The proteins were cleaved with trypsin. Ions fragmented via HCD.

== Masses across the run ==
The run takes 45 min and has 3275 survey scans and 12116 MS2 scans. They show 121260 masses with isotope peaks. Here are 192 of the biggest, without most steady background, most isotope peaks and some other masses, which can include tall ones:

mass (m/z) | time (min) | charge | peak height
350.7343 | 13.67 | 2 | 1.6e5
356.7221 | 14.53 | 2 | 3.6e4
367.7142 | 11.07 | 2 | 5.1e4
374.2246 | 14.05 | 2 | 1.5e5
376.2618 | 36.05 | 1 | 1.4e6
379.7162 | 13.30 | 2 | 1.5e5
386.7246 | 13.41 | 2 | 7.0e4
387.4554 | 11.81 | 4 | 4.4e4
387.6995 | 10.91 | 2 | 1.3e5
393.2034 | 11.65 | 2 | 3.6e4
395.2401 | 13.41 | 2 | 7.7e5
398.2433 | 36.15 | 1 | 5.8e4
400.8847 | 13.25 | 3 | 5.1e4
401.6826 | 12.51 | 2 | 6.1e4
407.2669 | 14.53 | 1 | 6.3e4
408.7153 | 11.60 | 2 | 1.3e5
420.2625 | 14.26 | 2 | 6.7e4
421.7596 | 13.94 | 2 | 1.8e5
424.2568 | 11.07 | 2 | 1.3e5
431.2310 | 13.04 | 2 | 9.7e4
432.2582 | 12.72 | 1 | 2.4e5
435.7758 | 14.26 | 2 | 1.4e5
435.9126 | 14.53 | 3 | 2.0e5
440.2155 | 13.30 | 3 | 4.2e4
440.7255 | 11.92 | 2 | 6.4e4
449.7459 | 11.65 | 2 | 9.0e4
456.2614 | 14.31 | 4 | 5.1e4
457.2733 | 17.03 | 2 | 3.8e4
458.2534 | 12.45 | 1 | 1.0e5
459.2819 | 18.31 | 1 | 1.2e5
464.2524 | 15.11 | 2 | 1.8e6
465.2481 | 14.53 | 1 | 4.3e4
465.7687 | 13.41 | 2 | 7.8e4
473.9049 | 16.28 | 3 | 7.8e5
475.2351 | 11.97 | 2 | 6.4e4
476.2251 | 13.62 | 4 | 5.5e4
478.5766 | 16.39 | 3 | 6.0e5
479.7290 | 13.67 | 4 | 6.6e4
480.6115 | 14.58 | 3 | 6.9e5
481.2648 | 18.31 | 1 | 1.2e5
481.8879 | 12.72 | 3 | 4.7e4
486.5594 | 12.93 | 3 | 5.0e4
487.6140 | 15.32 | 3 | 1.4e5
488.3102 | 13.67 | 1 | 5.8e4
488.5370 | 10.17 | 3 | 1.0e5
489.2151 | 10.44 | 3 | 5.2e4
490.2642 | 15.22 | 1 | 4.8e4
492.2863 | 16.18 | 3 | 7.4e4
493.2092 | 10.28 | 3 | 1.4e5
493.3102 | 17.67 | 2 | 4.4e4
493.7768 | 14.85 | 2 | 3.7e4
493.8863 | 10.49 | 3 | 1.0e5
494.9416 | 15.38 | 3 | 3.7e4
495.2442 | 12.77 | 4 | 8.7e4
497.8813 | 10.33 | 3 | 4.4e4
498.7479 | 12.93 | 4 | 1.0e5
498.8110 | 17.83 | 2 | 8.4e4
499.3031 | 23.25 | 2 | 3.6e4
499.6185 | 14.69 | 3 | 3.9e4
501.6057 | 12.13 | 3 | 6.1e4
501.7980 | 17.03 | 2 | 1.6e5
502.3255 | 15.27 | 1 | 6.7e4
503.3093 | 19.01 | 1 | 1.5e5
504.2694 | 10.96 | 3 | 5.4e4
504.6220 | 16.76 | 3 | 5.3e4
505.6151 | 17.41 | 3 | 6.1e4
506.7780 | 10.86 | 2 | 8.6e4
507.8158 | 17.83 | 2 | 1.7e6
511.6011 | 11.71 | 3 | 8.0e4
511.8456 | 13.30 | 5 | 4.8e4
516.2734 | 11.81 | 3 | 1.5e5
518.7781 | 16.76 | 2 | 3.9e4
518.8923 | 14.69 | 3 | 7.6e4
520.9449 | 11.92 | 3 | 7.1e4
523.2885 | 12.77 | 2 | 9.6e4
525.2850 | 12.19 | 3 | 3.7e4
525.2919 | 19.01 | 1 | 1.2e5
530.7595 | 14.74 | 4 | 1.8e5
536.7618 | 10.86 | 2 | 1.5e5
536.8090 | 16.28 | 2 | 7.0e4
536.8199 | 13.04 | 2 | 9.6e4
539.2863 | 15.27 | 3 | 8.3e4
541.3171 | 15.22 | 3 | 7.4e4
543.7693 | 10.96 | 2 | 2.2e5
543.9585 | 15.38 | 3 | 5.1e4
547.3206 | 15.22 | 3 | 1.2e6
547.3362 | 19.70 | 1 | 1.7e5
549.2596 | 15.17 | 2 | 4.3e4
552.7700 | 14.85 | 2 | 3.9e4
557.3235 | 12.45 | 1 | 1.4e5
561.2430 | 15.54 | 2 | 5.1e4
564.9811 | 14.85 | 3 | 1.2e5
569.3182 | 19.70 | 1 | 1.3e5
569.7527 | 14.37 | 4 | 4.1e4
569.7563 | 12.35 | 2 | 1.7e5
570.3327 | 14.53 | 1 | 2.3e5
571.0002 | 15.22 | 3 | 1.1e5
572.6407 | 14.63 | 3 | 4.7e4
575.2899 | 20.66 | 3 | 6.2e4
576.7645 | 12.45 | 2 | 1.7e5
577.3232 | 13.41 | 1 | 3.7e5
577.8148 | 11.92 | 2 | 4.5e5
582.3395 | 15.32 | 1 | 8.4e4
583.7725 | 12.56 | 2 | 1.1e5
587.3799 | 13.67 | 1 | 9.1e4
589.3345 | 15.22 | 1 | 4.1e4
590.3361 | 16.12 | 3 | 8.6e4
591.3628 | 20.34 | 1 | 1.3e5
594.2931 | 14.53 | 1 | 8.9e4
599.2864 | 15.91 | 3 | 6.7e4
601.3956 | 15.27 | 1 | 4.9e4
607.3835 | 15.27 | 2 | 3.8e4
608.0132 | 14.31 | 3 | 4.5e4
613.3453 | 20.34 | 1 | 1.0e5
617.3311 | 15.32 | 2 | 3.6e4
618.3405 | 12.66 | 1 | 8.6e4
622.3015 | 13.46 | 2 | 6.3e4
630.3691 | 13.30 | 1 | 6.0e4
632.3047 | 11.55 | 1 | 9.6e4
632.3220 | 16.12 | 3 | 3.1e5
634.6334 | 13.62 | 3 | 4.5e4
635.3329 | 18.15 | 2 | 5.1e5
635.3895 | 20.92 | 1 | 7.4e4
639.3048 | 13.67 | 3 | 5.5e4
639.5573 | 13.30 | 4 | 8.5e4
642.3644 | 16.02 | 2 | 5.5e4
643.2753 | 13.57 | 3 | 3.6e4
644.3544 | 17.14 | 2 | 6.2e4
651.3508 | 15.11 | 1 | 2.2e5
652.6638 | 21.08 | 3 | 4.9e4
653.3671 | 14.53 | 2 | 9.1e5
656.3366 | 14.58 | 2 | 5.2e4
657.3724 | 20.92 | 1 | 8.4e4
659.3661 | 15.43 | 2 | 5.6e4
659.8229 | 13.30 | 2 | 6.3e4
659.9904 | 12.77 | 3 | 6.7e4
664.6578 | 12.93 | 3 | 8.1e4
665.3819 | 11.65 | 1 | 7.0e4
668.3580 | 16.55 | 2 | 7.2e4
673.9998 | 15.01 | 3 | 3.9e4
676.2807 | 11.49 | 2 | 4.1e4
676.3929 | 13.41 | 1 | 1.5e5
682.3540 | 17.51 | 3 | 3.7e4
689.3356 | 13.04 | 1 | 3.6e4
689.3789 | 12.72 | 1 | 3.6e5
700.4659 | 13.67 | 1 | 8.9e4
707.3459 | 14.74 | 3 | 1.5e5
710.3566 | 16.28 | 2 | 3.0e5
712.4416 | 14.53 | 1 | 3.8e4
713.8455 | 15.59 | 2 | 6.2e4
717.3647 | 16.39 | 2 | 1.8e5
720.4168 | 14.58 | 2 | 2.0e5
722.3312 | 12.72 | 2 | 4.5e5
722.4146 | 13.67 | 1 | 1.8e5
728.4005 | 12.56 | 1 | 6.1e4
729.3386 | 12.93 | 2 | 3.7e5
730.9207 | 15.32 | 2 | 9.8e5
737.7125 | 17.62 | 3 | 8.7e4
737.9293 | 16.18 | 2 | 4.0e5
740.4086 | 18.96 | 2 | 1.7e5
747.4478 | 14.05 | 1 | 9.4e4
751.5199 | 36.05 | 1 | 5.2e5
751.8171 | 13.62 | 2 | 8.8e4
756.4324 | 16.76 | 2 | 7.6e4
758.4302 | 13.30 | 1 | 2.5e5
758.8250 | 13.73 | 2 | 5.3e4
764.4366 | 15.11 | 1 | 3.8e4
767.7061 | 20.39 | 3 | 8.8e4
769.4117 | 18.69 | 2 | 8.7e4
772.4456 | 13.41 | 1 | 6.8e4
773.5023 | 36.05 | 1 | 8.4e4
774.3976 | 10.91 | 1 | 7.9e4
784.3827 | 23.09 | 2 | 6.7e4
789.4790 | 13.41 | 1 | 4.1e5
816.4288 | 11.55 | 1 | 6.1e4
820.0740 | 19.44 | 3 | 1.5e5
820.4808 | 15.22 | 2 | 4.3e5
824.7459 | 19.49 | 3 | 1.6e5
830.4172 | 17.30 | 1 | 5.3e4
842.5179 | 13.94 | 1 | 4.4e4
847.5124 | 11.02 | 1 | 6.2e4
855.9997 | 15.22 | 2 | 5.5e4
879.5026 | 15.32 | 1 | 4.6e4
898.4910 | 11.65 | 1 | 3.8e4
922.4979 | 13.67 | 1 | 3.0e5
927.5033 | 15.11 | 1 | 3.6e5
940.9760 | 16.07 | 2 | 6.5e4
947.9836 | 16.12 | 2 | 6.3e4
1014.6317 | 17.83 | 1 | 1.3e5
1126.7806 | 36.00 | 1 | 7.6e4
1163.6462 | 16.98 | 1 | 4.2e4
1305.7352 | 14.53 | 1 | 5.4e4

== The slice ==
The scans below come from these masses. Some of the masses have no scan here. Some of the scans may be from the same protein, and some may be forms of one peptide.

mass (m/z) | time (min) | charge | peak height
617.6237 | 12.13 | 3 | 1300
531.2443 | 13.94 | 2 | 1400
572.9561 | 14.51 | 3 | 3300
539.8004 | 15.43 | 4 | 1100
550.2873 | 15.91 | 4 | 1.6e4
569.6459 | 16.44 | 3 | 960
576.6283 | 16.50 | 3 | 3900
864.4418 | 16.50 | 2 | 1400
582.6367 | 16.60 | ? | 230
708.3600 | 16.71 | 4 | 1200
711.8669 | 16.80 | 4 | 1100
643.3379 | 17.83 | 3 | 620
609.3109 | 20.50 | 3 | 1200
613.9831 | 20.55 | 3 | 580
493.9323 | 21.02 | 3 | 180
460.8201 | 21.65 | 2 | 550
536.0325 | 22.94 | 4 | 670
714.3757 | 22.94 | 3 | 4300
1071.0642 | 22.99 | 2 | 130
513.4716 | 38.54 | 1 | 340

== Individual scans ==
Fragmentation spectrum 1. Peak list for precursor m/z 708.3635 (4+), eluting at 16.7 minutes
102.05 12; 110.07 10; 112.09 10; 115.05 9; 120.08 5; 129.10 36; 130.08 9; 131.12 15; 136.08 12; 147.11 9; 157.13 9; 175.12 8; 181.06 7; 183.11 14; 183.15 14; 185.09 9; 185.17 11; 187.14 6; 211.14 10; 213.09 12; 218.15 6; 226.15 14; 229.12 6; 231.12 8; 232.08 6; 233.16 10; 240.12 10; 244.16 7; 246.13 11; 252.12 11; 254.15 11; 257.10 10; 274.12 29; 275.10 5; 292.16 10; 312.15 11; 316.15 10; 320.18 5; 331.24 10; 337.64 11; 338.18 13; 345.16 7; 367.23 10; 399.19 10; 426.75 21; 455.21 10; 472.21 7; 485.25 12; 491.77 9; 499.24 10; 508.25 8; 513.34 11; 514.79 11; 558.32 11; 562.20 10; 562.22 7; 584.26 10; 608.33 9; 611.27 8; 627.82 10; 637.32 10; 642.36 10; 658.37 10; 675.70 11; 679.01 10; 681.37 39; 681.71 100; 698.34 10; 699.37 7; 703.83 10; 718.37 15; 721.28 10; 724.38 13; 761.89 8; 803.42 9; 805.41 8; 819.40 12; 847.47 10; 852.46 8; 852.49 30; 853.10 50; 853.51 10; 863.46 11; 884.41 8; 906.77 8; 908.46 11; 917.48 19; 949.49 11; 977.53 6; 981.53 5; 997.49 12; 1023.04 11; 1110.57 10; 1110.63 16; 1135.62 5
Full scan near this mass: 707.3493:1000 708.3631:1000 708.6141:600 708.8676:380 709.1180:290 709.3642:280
Identified fragments:
y_24+++: 853.10
y_1-H2O+: 129.10
y_8+: 852.49
b_2+: 274.12
y_8++: 426.75
y_17++: 917.48
y_13++: 718.37
internal-LSH: 338.18
y_15++: 819.40
b_9+: 997.49
a_2+: 246.13
internal-PVD: 312.15
y_17-H2O++: 908.46
b_9++: 499.24
b_5+: 562.20
internal-PDLEE: 584.26
y_6+: 642.36
b_13++: 698.34
y_10+: 1110.57
Imm-H: 110.07
y_3+: 331.24
internal-PVDS: 399.19
y_1-NH3+: 130.08
y_1+: 147.11
internal-PVDSPD: 611.27
y_14++: 761.89
b_8+: 884.41
b_3+: 345.16
y_2+: 218.15
y_9+: 981.53
Peptide: LC[Carbamidomethyl]AGC[Carbamidomethyl]PKPIPVDSPDLEEPLSHSIAK 99%

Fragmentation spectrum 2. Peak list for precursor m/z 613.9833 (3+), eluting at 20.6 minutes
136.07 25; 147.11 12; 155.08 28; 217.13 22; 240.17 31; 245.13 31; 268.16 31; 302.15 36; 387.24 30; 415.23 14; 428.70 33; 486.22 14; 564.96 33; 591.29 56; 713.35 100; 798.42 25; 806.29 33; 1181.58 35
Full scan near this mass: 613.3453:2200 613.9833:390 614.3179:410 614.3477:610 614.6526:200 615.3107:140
Identified fragments:
y_12++: 713.35
y_10++: 591.29
b_3+: 302.15
y_10+: 1181.58
y_15+++: 564.96
b_2+: 245.13
a_4+: 387.24
y_14++: 798.42
a_2+: 217.13
b_4+: 415.23
y_8++: 486.22
Peptide: FPGIPFPLDAAVE[Methyl]C[Carbamidomethyl]HR 20%; alternatively FPGIPFPLD[Methyl]AAVEC[Carbamidomethyl]HR 15%; alternatively another sequence or form 65%

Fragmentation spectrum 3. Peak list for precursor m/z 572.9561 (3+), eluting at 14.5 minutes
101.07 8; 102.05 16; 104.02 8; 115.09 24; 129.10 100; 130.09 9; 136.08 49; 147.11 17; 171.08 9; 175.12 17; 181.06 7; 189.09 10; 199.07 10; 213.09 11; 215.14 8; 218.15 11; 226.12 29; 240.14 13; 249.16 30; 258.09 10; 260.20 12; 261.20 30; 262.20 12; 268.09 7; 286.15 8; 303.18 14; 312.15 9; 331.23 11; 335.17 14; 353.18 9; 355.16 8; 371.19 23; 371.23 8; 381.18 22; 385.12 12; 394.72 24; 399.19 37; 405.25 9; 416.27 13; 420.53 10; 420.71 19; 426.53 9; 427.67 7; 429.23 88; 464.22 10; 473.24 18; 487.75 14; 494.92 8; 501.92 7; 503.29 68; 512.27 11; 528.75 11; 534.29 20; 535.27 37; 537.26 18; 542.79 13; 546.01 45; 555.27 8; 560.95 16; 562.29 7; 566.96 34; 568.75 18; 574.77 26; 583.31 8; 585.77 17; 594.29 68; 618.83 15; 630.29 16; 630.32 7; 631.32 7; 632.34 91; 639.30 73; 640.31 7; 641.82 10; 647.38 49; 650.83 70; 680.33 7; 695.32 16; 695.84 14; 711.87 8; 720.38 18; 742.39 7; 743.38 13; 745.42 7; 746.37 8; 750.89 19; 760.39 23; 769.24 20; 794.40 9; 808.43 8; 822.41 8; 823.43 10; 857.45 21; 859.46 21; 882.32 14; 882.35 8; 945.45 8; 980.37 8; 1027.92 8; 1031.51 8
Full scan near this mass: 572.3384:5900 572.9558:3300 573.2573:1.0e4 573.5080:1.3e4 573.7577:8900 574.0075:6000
Identified fragments:
y_1-H2O+: 129.10
y_11++: 650.83
y_10++: 594.29
b_4-H2O+: 399.19
y_13++: 750.89
y_9++: 537.26
y_8++: 473.24
y_1+: 147.11
y_10-NH3++: 585.77
a_1+: 102.05
y_6+: 695.32
y_11-CH4SO++: 618.83
b_5-H2O+: 512.27
y_9-NH3++: 528.75
a_2+: 189.09
b_2-H2O+: 199.07
y_1-NH3+: 130.09
y_14++: 794.40
Imm-Q: 101.07
y_8+: 945.45
y_6-CH4SO+: 631.32
y_10-CH4SO++: 562.29
Peptide: ESSLLNQHIC[Propionamide]AVM[Oxidation]GK 70%; alternatively another sequence or form 30%

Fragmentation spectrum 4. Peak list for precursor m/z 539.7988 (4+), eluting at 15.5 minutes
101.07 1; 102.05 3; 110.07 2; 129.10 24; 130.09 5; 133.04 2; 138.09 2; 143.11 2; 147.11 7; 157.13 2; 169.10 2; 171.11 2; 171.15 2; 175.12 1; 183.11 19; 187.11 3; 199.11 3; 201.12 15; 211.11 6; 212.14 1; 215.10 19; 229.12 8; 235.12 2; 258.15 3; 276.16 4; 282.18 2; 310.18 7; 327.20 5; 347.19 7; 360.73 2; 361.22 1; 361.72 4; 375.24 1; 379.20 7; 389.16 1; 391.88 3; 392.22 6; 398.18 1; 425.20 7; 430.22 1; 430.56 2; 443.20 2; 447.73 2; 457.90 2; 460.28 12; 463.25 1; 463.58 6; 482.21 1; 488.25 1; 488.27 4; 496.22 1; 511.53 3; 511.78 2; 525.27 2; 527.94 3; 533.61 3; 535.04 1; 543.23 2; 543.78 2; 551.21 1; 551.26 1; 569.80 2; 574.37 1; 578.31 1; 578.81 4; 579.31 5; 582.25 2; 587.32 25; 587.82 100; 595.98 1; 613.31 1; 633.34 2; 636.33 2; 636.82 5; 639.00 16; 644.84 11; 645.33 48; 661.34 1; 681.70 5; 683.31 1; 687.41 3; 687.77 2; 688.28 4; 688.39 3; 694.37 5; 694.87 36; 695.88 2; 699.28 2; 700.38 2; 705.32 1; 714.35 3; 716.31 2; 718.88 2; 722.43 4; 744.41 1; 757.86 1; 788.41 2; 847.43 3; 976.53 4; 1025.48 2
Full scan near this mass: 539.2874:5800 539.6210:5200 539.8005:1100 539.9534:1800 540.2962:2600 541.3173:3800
Identified fragments: -
Peptide: not identified

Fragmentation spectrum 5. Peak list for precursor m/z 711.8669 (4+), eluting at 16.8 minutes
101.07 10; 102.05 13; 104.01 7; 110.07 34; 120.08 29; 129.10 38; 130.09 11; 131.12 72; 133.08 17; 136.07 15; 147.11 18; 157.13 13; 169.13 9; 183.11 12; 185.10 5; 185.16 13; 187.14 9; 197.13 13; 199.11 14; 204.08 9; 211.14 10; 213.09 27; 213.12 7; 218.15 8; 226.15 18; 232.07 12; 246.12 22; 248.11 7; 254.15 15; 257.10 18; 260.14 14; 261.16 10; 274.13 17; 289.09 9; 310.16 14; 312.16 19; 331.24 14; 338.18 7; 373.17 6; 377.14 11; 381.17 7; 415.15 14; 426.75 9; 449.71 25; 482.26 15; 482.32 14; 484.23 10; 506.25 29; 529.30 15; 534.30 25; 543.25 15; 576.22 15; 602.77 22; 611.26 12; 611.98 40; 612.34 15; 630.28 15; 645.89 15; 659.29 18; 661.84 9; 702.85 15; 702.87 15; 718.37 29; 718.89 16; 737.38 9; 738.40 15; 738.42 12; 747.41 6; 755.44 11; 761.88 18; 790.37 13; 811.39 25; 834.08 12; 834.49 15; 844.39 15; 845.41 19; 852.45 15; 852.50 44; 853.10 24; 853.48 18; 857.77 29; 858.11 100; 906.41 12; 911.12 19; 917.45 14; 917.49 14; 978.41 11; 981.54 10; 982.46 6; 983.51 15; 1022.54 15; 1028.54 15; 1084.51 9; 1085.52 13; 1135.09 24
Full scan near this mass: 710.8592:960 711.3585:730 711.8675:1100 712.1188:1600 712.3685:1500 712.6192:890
Relative to scan 1, the neutral mass is about 14.01 Da heavier. Recurring here: scan 1's y_1+, y_2+, y_3+, y_8+, y_8++, y_9+, y_13++ and y_14++. Shifted by that mass, divided by the ion's charge: scan 1's b_5+ to 576.22, b_9++ to 506.25, y_24+++ to 857.77.
Identified fragments:
y_8+: 852.50
y_17+++: 611.98
y_1-H2O+: 129.10
Imm-H: 110.07
y_24+++: 857.77
b_9++: 506.25
y_13++: 718.37
b_15++: 811.39
b_8++: 449.71
y_21++: 1135.09
a_2+: 246.12
y_25+++: 911.12
y_1+: 147.11
y_14++: 761.88
b_2+: 274.13
y_8-H2O+: 834.49
y_19++: 1022.54
y_9-H2O++: 482.26
b_5+: 576.22
y_11++: 612.34
y_3+: 331.24
internal-DSPD: 415.15
y_17++: 917.45
Imm-E: 102.05
y_7-NH3+: 738.42
y_1-NH3+: 130.09
y_7+: 755.44
y_9+: 981.54
b_12++: 661.84
y_8++: 426.75
y_2+: 218.15
internal-LSH: 338.18
Peptide: LC[Carbamidomethyl]AGC[Propionamide]PKPIPVDSPDLEEPLSHSIAK 70%; alternatively another sequence or form 30%

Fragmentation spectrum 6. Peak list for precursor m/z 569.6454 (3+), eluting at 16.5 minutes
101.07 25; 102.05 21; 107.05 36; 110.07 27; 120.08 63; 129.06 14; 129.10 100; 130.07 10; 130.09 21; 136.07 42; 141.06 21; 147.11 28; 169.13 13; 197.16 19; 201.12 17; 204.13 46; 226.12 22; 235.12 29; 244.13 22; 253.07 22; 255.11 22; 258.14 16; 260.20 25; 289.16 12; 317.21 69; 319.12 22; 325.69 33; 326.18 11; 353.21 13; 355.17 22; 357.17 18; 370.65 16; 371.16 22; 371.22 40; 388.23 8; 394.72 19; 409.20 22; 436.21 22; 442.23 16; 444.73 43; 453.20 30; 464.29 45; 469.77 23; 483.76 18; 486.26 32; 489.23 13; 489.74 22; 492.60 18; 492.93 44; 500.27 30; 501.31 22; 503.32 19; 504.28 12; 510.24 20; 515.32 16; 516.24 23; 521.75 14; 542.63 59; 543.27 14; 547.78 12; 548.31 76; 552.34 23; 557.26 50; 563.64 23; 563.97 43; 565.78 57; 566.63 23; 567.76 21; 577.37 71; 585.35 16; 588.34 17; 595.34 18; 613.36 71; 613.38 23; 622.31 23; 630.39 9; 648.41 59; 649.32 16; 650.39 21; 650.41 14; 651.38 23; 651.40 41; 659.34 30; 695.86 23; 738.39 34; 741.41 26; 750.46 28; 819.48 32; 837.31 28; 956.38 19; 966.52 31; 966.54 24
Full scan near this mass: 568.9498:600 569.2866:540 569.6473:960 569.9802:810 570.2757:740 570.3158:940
Identified fragments:
y_1-H2O+: 129.10
precursor-CH4SO+++: 548.31
y_5+: 577.37
b_5+: 613.36
y_3+: 317.21
Imm-F: 120.08
y_6+: 648.41
b_10++: 565.78
b_10-NH3++: 557.26
y_2+: 204.13
y_4+: 464.29
precursor-NH3+++: 563.97
b_7++: 444.73
y_8+: 819.48
y_9+: 966.52
b_4+: 500.27
y_1+: 147.11
b_6+: 741.41
Imm-Q: 101.07
precursor-H2O+++: 563.64
b_11++: 622.31
b_12++: 695.86
b_7-NH3++: 436.21
y_1-NH3+: 130.09
y_9++: 483.76
b_5-H2O+: 595.34
b_2+: 258.14
b_9-NH3++: 521.75
y_10++: 547.78
Peptide: KELELQM[Oxidation]GNALFIGK 99%

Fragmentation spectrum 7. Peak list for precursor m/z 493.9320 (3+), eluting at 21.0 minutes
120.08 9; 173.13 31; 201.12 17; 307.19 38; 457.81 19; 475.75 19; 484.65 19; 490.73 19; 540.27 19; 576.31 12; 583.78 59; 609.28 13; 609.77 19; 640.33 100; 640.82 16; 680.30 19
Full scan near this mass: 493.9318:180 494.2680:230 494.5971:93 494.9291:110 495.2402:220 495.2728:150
Identified fragments:
y_11++: 640.33
y_10++: 583.78
y_5++: 307.19
a_2+: 173.13
y_8++: 475.75
y_9++: 540.27
b_2+: 201.12
Peptide: SLLSELSDPVELR with a sodium ion in place of a proton (+21.982 Da) (unlocalised) 40%; alternatively another sequence or form 60%

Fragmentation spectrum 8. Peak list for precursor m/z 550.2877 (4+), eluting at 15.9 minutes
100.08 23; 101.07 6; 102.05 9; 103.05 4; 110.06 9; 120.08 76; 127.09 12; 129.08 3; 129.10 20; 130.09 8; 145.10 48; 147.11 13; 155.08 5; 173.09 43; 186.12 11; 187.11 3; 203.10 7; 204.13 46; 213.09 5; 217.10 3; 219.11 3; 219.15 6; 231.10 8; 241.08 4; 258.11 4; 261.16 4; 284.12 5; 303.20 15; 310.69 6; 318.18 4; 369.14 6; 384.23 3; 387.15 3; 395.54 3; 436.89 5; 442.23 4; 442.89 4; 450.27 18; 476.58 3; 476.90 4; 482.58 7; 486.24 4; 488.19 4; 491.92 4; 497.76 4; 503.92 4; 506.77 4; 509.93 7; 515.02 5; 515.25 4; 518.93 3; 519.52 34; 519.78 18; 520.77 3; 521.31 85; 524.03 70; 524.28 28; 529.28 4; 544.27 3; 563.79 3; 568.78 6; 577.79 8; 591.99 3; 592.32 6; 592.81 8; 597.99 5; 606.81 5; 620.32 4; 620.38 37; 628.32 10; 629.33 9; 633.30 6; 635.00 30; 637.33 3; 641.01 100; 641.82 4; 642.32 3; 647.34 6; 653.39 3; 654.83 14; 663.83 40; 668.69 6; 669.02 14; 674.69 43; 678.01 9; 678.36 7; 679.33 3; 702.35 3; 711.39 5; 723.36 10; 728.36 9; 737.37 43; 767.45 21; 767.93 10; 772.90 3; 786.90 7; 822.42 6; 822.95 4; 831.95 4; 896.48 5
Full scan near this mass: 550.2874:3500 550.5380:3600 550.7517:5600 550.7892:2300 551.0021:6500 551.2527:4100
Identified fragments:
y_5+: 521.31
Imm-F: 120.08
a_2+: 145.10
y_2+: 204.13
b_2+: 173.09
y_6+: 620.38
y_7+: 767.45
y_1-H2O+: 129.10
y_4+: 450.27
y_3+: 303.20
y_1+: 147.11
y_2-H2O+: 186.12
Imm-E: 102.05
y_1-NH3+: 130.09
Imm-Q: 101.07
y_6++: 310.69
b_3-H2O+: 284.12
b_2-H2O+: 155.08
y_5++: 261.16
internal-FVA: 318.18
b_4+: 488.19
b_9++: 529.28
y_2-NH3+: 187.11
b_9-NH3++: 520.77
y_7++: 384.23
Peptide: ATEE[Carbamidomethyl]QLKTVMENFVAFVGK 45%; alternatively ATEEQLK[Carbamidomethyl]TVMENFVAFVGK 15%; alternatively ATE[Carbamidomethyl]EQLKTVMENFVAFVGK 5%; alternatively another sequence or form 35%

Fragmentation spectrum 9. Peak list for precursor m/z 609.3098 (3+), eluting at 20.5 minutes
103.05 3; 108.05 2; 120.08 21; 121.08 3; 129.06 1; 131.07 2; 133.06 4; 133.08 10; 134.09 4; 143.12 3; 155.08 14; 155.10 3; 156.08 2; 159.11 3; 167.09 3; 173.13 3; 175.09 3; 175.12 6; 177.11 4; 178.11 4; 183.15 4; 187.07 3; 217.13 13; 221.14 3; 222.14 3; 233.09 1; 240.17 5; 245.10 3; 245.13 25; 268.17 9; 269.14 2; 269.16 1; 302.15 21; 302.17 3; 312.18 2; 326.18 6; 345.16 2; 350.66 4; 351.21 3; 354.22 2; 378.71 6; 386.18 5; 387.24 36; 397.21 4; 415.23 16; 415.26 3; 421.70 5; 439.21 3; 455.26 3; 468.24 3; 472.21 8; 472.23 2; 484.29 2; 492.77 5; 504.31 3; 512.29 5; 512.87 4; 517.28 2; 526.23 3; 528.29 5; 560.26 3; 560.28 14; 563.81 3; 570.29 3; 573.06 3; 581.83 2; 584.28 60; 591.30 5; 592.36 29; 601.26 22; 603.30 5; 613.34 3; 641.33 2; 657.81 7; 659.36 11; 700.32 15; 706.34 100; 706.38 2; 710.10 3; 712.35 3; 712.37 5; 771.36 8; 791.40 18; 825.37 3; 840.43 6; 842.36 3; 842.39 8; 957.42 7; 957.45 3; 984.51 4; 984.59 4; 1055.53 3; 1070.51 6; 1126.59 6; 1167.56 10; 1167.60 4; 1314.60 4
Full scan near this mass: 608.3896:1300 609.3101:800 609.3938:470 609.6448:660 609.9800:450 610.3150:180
Identified fragments:
y_12++: 706.34
y_10++: 584.28
a_4+: 387.24
b_2+: 245.13
y_4+: 601.26
Imm-F: 120.08
b_3+: 302.15
y_14++: 791.40
b_4+: 415.23
y_5+: 700.32
internal-PG: 155.08
y_15+++: 560.28
a_2+: 217.13
b_6+: 659.36
y_10+: 1167.56
internal-PGI: 268.17
y_7+: 842.39
y_6+: 771.36
y_3+: 472.21
y_8+: 957.42
y_11++: 657.81
y_9+: 1070.51
b_11+: 1126.59
y_1+: 175.12
y_7++: 421.70
b_5+: 512.29
y_6++: 386.18
precursor-H2O+++: 603.30
y_5++: 350.66
internal-PLDA: 397.21
b_9+: 984.51
y_11+: 1314.60
internal-PFPLD: 570.29
internal-DA: 187.07
y_7-NH3+: 825.37
y_2+: 312.18
internal-PG isotope: 156.08
a_5+: 484.29
b_6-H2O+: 641.33
Peptide: FPGIPFPLDAAVEC[Carbamidomethyl]HR 95%

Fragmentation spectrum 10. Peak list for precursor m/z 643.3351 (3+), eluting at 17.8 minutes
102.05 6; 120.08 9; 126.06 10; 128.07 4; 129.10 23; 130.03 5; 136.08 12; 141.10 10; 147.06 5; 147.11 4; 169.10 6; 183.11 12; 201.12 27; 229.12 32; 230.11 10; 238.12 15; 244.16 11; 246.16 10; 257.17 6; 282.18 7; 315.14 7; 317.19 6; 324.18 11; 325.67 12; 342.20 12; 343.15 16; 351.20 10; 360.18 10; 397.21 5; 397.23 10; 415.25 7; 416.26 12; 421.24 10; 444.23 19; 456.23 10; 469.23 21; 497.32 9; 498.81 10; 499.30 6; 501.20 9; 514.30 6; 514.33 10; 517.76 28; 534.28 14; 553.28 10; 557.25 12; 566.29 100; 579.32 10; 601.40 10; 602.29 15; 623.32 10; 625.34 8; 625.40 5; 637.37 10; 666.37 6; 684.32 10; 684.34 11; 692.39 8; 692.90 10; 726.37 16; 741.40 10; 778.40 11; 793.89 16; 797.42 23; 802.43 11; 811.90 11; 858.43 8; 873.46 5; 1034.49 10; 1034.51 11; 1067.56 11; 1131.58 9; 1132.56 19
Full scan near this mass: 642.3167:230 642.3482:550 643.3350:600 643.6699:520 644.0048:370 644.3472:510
Identified fragments:
y_10++: 566.29
b_2+: 229.12
y_9++: 517.76
a_2+: 201.12
b_7+: 797.42
y_8++: 469.23
y_6+: 726.37
y_14++: 793.89
internal-PAC[Propionamide]: 343.15
Imm-Y: 136.08
y_4+: 416.26
b_3+: 342.20
b_6+: 684.34
y_9+: 1034.51
internal-PAC[Propionamide]LP: 553.28
y_2+: 246.16
b_4-H2O+: 421.24
internal-IPAC[Propionamide]: 456.23
y_10+: 1131.58
y_3+: 317.19
y_5-CH4SO+: 499.30
a_1+: 102.05
internal-PA: 169.10
y_8-CH4SO+: 873.46
Peptide: EVIPAC[Propionamide]LPPPNYM[Oxidation]VAAR 70%; alternatively another sequence or form 30%

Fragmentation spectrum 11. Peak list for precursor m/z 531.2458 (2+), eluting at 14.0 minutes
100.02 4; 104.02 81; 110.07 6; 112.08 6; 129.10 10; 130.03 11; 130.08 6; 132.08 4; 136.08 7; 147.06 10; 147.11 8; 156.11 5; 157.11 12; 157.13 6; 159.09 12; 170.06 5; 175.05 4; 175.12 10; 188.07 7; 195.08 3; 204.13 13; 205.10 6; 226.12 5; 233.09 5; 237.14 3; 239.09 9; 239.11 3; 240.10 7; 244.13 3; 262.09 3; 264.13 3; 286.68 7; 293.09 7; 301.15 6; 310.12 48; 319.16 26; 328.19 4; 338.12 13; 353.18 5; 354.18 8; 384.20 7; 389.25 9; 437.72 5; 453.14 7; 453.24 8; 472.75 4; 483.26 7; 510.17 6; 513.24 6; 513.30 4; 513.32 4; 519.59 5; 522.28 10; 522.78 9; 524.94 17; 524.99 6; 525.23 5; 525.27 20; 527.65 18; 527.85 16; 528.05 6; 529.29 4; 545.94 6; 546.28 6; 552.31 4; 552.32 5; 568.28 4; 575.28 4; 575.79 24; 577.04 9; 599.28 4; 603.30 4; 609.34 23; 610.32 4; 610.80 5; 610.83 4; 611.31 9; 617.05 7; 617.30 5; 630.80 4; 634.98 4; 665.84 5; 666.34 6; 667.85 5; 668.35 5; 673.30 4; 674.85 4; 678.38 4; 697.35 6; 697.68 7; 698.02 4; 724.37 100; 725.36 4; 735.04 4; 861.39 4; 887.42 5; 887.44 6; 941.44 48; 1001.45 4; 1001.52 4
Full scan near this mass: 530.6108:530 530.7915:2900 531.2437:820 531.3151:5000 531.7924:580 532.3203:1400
Identified fragments:
y_6+: 724.37
a_2+: 310.12
y_5+: 609.34
b_2+: 338.12
y_1-H2O+: 157.11
a_1+: 147.06
y_1+: 175.12
y_3+: 389.25
Imm-Y: 136.08
b_3+: 453.14
b_4+: 510.17
y_7+: 887.42
y_4+: 552.31
Peptide: C[Propionamide]YDGYTLR 90%

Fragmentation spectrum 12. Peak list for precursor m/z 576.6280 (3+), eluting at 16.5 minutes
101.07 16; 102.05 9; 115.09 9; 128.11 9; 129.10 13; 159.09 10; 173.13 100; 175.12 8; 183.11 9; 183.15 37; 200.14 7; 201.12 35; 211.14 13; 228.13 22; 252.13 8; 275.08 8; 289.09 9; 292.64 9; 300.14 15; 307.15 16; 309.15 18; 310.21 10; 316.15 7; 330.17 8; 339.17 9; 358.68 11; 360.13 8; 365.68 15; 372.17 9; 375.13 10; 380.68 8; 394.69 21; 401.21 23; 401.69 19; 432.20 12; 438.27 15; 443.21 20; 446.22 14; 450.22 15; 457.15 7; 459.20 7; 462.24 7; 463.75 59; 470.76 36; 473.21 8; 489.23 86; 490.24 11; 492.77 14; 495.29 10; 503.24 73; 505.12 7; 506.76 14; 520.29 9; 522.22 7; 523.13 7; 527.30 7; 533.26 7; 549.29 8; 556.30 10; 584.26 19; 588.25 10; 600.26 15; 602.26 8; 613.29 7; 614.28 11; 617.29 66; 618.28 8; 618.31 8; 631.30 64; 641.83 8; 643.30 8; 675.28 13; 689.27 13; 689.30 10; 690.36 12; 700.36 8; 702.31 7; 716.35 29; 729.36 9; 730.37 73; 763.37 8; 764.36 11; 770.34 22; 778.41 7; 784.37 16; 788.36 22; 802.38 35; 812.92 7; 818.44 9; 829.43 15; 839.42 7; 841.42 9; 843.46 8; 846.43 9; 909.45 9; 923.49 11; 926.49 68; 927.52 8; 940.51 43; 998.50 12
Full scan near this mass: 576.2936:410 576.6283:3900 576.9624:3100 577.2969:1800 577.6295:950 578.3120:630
Identified fragments:
a_2+: 173.13
y_4+: 503.24
y_6+: 730.37
y_5+: 631.30
y_8+: 940.51
y_8++: 470.76
b_2+: 201.12
b_4+: 401.21
b_7+: 788.36
b_7-H2O+: 770.34
Imm-Q: 101.07
internal-NLPI: 438.27
y_6++: 365.68
y_3+: 446.22
b_6+: 675.28
b_9+: 998.50
y_5-NH3+: 614.28
y_8-NH3+: 923.49
y_13++: 764.36
internal-PIV: 310.21
b_2-H2O+: 183.11
b_3+: 330.17
y_1+: 175.12
y_7+: 843.46
y_5++: 316.15
y_8-NH3++: 462.24
y_9++: 527.30
Peptide: TVEAC[Carbamidomethyl]NLPIVQGPC[Propionamide]R 75%; alternatively another sequence or form 25%

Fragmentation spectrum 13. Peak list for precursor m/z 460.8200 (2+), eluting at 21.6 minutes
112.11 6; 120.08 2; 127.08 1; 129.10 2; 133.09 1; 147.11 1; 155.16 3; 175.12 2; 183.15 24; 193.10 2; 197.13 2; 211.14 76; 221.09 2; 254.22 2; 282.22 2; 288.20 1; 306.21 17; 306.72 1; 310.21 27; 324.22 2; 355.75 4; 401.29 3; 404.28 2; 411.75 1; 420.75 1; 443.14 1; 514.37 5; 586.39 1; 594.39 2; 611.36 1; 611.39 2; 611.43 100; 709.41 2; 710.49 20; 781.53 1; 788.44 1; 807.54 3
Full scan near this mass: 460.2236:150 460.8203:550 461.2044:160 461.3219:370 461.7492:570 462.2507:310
Identified fragments:
y_5+: 611.43
b_2+: 211.14
b_3+: 310.21
a_2+: 183.15
y_6+: 710.49
y_5++: 306.21
a_1+: 112.11
y_4+: 514.37
y_6++: 355.75
y_3+: 401.29
y_1+: 175.12
internal-VP: 197.13
a_3+: 282.22
y_5-NH3+: 594.39
y_7+: 781.53
y_2+: 288.20
Peptide: [Delta:H(2)C(2)]-LAVPIILR 80%; alternatively another sequence or form 20%

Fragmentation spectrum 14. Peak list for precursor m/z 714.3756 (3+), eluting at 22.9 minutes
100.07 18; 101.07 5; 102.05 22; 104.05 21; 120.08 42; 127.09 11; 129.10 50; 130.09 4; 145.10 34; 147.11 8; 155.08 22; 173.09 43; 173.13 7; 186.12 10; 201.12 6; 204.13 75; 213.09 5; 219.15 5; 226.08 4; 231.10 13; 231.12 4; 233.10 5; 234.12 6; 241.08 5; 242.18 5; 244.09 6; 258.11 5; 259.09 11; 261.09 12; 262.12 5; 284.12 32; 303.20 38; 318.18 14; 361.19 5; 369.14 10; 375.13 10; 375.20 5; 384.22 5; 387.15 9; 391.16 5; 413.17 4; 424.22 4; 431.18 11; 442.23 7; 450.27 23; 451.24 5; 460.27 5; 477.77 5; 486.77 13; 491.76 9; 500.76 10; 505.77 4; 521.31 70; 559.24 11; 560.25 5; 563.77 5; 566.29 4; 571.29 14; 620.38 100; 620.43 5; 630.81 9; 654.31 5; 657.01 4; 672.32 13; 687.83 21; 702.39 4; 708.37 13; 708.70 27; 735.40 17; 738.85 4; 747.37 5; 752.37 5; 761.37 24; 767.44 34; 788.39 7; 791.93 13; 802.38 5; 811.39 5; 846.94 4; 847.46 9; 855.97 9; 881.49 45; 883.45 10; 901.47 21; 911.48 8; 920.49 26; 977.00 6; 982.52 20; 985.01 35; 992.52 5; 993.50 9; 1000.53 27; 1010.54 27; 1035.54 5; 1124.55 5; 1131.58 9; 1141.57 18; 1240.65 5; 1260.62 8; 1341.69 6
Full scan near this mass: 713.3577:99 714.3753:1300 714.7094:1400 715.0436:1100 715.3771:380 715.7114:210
Identified fragments:
y_6+: 620.38
y_2+: 204.13
y_5+: 521.31
y_1-H2O+: 129.10
y_8+: 881.49
b_2+: 173.09
Imm-F: 120.08
y_3+: 303.20
y_17++: 985.01
y_7+: 767.44
a_2+: 145.10
b_3-H2O+: 284.12
precursor-NH3+++: 708.70
y_9+: 1010.54
b_9+: 1000.53
y_16++: 920.49
b_13++: 761.37
y_4+: 450.27
b_2-H2O+: 155.08
Imm-E: 102.05
b_8+: 901.47
b_12++: 687.83
Imm-M: 104.05
b_9-H2O+: 982.52
y_10+: 1141.57
y_13++: 735.40
internal-FVA: 318.18
y_10++: 571.29
b_6+: 672.32
precursor-H2O+++: 708.37
internal-TE: 231.10
y_14++: 791.93
internal-ME: 261.09
b_4+: 431.18
internal-EE: 259.09
b_5+: 559.24
internal-MEN: 375.13
b_9++: 500.76
y_2-H2O+: 186.12
internal-EEQ-H2O: 369.14
b_8-H2O+: 883.45
b_11++: 630.81
b_9-H2O++: 491.76
y_15-NH3++: 847.46
internal-EEQ: 387.15
y_15++: 855.97
y_9-NH3+: 993.50
b_10+: 1131.58
y_1+: 147.11
y_16-H2O++: 911.48
b_11+: 1260.62
b_8-H2O++: 442.23
internal-TV-CO: 173.13
internal-EN: 244.09
y_12+: 1341.69
internal-NF-CO: 234.12
internal-TV: 201.12
internal-EE-H2O: 241.08
y_18++: 1035.54
y_11+: 1240.65
internal-AFVG: 375.20
y_9-H2O+: 992.52
internal-EQ: 258.11
y_10-NH3+: 1124.55
Imm-Q: 101.07
internal-ME-CO: 233.10
internal-NFV: 361.19
y_7++: 384.22
b_6-H2O+: 654.31
internal-LK: 242.18
b_8++: 451.24
internal-NF: 262.12
b_13-H2O++: 752.37
b_14-NH3++: 802.38
internal-TE-H2O: 213.09
internal-ENF: 391.16
y_1-NH3+: 130.09
b_4-H2O+: 413.17
y_9++: 505.77
b_10++: 566.29
internal-VM: 231.12
y_17+++: 657.01
Peptide: ATEEQLKTVMENFVAFVGK 99%

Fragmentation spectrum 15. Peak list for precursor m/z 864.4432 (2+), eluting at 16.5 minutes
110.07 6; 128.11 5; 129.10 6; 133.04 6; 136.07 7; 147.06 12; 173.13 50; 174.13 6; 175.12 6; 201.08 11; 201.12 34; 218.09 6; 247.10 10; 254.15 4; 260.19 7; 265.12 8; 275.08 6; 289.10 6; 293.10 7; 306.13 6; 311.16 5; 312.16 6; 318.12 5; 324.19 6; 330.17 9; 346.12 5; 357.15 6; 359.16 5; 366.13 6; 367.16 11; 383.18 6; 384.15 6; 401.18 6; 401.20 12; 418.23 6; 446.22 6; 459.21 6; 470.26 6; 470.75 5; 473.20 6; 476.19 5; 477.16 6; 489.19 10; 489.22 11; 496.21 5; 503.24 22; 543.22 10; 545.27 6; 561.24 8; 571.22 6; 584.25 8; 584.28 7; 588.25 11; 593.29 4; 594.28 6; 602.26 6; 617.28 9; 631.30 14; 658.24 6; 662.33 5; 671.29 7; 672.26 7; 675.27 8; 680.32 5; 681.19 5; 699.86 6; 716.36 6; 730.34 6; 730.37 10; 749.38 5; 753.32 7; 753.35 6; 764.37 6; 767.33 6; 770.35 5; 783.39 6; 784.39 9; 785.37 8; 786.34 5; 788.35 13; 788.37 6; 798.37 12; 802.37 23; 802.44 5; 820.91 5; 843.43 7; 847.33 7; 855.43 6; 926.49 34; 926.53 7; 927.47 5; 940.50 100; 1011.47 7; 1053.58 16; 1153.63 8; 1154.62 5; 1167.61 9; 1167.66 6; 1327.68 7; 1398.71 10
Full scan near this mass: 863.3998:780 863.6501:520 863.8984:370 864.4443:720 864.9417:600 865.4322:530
Identified fragments:
y_8+: 940.50
a_2+: 173.13
b_2+: 201.12
y_4+: 503.24
y_9+: 1053.58
y_5+: 631.30
b_7+: 788.35
b_4+: 401.20
b_5-H2O+: 543.22
y_12+: 1398.71
y_6+: 730.37
b_3+: 330.17
y_10+: 1167.61
b_6+: 675.27
b_5+: 561.24
y_11+: 1327.68
y_7+: 843.43
y_13++: 764.37
b_3-H2O+: 312.16
precursor-H2O++: 855.43
Imm-C(cam): 133.04
y_1+: 175.12
y_3+: 446.22
b_6-NH3+: 658.24
y_12++: 699.86
b_7-H2O+: 770.35
internal-AC[Carbamidomethyl]N: 346.12
y_8++: 470.75
Peptide: TVEAC[Carbamidomethyl]NLPIVQGPC[Propionamide]R 75%; alternatively another sequence or form 25%

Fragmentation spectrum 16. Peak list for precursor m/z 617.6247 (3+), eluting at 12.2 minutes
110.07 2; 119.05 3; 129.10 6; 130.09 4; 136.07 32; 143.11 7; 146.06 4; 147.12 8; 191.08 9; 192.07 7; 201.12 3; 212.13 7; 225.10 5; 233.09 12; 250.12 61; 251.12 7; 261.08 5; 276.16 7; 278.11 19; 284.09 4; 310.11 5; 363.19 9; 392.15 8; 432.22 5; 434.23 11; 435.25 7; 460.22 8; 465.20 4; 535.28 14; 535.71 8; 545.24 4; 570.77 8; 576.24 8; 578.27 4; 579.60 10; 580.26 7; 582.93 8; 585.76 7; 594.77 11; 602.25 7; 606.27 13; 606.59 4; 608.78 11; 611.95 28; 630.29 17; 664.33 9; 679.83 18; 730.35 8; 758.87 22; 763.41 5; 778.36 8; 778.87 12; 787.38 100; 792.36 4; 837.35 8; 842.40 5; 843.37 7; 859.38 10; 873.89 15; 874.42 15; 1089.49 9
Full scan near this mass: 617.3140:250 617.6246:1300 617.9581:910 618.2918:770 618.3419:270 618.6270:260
Identified fragments:
y_15++: 787.38
a_2+: 250.12
Imm-Y: 136.07
precursor-NH3+++: 611.95
y_14++: 758.87
b_2+: 278.11
y_12++: 679.83
y_11++: 630.29
y_15-NH3++: 778.87
y_10++: 594.77
y_16+++: 579.60
y_7+: 859.38
y_9+: 1089.49
y_15-H2O++: 778.36
y_13++: 730.35
b_4+: 392.15
y_10-H2O++: 585.76
b_2-NH3+: 261.08
y_9++: 545.24
y_4+: 578.27
internal-TV: 201.12
Imm-H: 110.07
Peptide: NYGGTVAVTESGHTC[Carbamidomethyl]QR[Methyl] 80%; alternatively NYGGTVAVTE[Methyl]SGHTC[Carbamidomethyl]QR 5%; alternatively another sequence or form 15%

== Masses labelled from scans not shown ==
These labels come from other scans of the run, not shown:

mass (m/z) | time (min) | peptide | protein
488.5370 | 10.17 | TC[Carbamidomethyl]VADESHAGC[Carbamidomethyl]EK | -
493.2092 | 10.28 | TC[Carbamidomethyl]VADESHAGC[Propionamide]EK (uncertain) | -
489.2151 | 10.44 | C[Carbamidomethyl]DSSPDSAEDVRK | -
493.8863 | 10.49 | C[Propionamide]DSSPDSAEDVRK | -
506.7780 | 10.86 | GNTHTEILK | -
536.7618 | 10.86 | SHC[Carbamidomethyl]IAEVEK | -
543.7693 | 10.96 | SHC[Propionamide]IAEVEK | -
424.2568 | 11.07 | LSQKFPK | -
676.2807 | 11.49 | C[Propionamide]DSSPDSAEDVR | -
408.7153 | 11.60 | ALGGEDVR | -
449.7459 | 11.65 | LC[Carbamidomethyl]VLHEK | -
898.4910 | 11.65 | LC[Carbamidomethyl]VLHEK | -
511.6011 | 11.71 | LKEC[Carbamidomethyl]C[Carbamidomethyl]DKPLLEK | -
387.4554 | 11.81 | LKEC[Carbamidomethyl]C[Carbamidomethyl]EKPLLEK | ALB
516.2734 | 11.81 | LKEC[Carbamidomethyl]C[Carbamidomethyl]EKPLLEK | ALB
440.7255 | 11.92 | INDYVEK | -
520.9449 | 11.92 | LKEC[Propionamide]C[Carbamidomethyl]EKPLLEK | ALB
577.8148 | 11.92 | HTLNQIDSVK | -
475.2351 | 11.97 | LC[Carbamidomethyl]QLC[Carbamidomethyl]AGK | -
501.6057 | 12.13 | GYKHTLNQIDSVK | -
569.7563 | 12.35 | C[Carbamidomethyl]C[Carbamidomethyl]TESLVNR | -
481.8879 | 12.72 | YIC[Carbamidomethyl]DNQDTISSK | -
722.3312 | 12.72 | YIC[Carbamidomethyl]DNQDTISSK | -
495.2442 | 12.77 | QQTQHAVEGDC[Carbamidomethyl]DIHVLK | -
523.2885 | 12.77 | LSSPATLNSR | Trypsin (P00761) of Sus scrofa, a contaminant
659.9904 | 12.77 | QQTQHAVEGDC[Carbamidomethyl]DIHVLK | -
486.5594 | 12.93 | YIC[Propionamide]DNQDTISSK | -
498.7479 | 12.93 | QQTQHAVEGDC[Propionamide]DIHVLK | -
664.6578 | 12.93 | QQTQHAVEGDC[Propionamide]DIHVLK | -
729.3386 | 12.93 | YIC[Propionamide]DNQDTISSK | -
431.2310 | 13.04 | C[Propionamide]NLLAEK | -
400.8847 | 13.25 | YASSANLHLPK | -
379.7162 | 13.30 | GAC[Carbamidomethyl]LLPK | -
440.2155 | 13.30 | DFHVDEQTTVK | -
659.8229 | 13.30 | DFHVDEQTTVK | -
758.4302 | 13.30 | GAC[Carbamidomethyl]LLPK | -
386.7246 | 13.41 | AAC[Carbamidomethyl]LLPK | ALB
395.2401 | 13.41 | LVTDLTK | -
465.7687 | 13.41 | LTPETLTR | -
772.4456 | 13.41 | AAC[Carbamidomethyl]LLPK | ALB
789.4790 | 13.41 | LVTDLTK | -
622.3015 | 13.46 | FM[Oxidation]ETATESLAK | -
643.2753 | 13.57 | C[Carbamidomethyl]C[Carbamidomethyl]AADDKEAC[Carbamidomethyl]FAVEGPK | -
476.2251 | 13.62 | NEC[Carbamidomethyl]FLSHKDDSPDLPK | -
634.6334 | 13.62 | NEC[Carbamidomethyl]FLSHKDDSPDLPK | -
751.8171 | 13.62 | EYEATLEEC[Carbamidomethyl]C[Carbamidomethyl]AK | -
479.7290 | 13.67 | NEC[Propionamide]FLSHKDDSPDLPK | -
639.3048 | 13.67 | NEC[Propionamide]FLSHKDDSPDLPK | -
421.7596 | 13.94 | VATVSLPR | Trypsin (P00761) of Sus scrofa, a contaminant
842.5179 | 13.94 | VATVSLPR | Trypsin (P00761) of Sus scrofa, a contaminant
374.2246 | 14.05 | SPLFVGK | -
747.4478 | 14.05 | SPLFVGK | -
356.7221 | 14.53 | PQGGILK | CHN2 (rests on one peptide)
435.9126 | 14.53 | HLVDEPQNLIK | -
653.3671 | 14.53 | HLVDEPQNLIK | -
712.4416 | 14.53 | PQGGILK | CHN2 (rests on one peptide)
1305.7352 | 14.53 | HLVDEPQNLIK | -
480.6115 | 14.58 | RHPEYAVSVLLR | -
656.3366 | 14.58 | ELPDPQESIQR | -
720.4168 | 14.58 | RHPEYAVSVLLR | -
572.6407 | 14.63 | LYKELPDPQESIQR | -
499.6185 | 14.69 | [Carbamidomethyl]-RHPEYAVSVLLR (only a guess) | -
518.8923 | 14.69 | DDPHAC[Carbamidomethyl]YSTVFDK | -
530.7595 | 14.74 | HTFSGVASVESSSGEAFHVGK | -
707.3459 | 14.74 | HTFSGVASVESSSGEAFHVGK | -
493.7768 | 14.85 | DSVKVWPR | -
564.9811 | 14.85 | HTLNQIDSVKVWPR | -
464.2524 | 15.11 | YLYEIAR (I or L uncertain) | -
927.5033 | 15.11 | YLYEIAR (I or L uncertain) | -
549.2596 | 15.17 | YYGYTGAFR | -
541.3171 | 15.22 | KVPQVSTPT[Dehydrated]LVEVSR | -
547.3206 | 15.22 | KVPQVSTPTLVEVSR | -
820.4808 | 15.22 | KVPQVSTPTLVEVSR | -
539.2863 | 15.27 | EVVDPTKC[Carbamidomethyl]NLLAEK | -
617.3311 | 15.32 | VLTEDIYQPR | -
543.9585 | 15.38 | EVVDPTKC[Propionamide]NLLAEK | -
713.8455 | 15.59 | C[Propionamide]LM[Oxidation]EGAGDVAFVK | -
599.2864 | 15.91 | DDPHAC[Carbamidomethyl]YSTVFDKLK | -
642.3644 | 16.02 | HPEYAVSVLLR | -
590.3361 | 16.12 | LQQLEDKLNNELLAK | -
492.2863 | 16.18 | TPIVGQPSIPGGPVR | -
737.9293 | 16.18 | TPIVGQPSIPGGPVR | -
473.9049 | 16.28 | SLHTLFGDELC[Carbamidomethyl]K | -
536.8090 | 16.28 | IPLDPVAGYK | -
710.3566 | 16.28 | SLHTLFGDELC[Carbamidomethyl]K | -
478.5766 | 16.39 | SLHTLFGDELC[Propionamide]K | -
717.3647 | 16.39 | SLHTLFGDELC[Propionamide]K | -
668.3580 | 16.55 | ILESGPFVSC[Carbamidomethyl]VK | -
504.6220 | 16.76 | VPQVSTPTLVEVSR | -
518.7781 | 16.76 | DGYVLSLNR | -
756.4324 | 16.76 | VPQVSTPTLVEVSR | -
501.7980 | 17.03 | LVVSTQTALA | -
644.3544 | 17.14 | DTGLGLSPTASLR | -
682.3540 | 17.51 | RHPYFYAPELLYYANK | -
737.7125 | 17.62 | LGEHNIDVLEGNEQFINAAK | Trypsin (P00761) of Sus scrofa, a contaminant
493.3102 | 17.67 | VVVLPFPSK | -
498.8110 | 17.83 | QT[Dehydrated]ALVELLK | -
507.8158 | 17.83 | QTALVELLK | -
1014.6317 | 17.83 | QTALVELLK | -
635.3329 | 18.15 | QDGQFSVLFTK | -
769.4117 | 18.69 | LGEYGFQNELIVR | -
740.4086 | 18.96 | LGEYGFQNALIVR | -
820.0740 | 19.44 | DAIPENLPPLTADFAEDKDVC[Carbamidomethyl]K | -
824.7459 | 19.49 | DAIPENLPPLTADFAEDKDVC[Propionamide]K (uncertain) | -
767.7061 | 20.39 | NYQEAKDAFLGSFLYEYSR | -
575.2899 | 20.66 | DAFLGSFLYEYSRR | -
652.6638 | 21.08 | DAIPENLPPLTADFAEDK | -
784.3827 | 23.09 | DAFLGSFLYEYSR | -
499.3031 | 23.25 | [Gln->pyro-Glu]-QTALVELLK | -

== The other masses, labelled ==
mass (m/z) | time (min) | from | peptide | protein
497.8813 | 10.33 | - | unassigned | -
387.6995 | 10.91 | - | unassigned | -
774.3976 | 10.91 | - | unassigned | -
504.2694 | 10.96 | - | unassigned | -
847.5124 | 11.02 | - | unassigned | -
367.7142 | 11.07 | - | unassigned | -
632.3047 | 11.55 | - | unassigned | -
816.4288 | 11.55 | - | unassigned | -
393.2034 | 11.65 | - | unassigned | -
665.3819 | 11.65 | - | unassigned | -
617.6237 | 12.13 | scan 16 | NYGGTVAVTESGHTC[Carbamidomethyl]QR[Methyl] (site uncertain) | -
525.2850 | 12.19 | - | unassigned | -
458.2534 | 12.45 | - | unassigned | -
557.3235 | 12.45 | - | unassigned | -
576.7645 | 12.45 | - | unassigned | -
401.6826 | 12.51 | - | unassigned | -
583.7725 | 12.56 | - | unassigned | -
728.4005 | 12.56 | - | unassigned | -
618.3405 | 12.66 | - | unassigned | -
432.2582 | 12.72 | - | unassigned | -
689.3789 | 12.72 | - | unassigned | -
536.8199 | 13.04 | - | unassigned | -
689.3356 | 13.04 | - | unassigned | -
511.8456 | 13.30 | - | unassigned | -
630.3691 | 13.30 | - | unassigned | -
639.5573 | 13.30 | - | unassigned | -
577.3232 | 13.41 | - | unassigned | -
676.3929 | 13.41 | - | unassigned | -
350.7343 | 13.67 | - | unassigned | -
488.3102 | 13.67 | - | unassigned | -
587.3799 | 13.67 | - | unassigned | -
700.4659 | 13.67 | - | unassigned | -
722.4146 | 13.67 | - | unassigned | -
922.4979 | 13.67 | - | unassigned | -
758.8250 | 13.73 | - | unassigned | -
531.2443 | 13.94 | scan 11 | C[Propionamide]YDGYTLR | -
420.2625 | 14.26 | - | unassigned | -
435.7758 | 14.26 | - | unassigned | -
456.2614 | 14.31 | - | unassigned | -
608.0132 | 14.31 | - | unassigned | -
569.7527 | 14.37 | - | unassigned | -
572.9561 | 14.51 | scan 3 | ESSLLNQHIC[Propionamide]AVM[Oxidation]GK (uncertain) | -
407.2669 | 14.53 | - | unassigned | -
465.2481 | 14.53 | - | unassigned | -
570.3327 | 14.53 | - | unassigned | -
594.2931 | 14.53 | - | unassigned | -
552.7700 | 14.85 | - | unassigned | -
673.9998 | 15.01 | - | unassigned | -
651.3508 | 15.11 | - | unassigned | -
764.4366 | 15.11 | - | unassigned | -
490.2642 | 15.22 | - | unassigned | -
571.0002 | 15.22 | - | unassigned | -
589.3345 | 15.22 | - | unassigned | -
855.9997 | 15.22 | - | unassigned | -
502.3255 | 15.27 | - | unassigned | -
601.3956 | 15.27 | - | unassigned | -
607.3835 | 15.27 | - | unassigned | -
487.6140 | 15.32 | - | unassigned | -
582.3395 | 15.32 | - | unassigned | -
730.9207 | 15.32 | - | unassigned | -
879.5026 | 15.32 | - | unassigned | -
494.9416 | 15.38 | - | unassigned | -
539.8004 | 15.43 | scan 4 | unassigned | -
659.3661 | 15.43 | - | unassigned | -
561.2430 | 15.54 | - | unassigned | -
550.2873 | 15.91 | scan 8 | ATEE[Carbamidomethyl]QLKTVMENFVAFVGK (only a guess) | -
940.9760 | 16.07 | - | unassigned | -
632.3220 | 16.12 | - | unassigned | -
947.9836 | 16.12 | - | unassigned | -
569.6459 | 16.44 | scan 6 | KELELQM[Oxidation]GNALFIGK | -
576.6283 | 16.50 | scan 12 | TVEAC[Carbamidomethyl]NLPIVQGPC[Propionamide]R (uncertain) | -
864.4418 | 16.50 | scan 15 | TVEAC[Carbamidomethyl]NLPIVQGPC[Propionamide]R (uncertain) | -
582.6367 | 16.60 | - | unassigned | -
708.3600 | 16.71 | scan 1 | LC[Carbamidomethyl]AGC[Carbamidomethyl]PKPIPVDSPDLEEPLSHSIAK | -
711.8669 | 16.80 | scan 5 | LC[Carbamidomethyl]AGC[Propionamide]PKPIPVDSPDLEEPLSHSIAK (uncertain) | -
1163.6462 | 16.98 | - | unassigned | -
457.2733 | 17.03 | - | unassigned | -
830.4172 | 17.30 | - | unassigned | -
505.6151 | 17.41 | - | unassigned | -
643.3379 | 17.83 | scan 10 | EVIPAC[Propionamide]LPPPNYM[Oxidation]VAAR (uncertain) | -
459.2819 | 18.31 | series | probably a PEG-type polymer or detergent, in a series 44.026 Da apart in neutral mass | -
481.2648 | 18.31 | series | probably a PEG-type polymer or detergent, in a series 44.026 Da apart in neutral mass | -
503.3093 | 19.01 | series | probably a PEG-type polymer or detergent, in a series 44.026 Da apart in neutral mass | -
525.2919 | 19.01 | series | probably a PEG-type polymer or detergent, in a series 44.026 Da apart in neutral mass | -
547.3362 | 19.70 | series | probably a PEG-type polymer or detergent, in a series 44.026 Da apart in neutral mass | -
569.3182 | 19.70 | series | probably a PEG-type polymer or detergent, in a series 44.026 Da apart in neutral mass | -
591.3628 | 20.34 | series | probably a PEG-type polymer or detergent, in a series 44.026 Da apart in neutral mass | -
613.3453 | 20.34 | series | probably a PEG-type polymer or detergent, in a series 44.026 Da apart in neutral mass | -
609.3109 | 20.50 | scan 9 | FPGIPFPLDAAVEC[Carbamidomethyl]HR | -
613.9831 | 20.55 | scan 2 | FPGIPFPLDAAVE[Methyl]C[Carbamidomethyl]HR (only a guess) | -
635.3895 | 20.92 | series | probably a PEG-type polymer or detergent, in a series 44.026 Da apart in neutral mass | -
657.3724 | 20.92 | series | probably a PEG-type polymer or detergent, in a series 44.026 Da apart in neutral mass | -
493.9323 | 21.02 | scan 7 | SLLSELSDPVELR with a sodium ion in place of a proton (+21.982 Da) (unlocalised) (only a guess) | -
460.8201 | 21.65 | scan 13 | [Delta:H(2)C(2)]-LAVPIILR (uncertain) | -
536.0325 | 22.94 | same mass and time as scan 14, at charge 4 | ATEEQLKTVMENFVAFVGK | -
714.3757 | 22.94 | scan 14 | ATEEQLKTVMENFVAFVGK | -
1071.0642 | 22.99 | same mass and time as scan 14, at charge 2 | ATEEQLKTVMENFVAFVGK | -
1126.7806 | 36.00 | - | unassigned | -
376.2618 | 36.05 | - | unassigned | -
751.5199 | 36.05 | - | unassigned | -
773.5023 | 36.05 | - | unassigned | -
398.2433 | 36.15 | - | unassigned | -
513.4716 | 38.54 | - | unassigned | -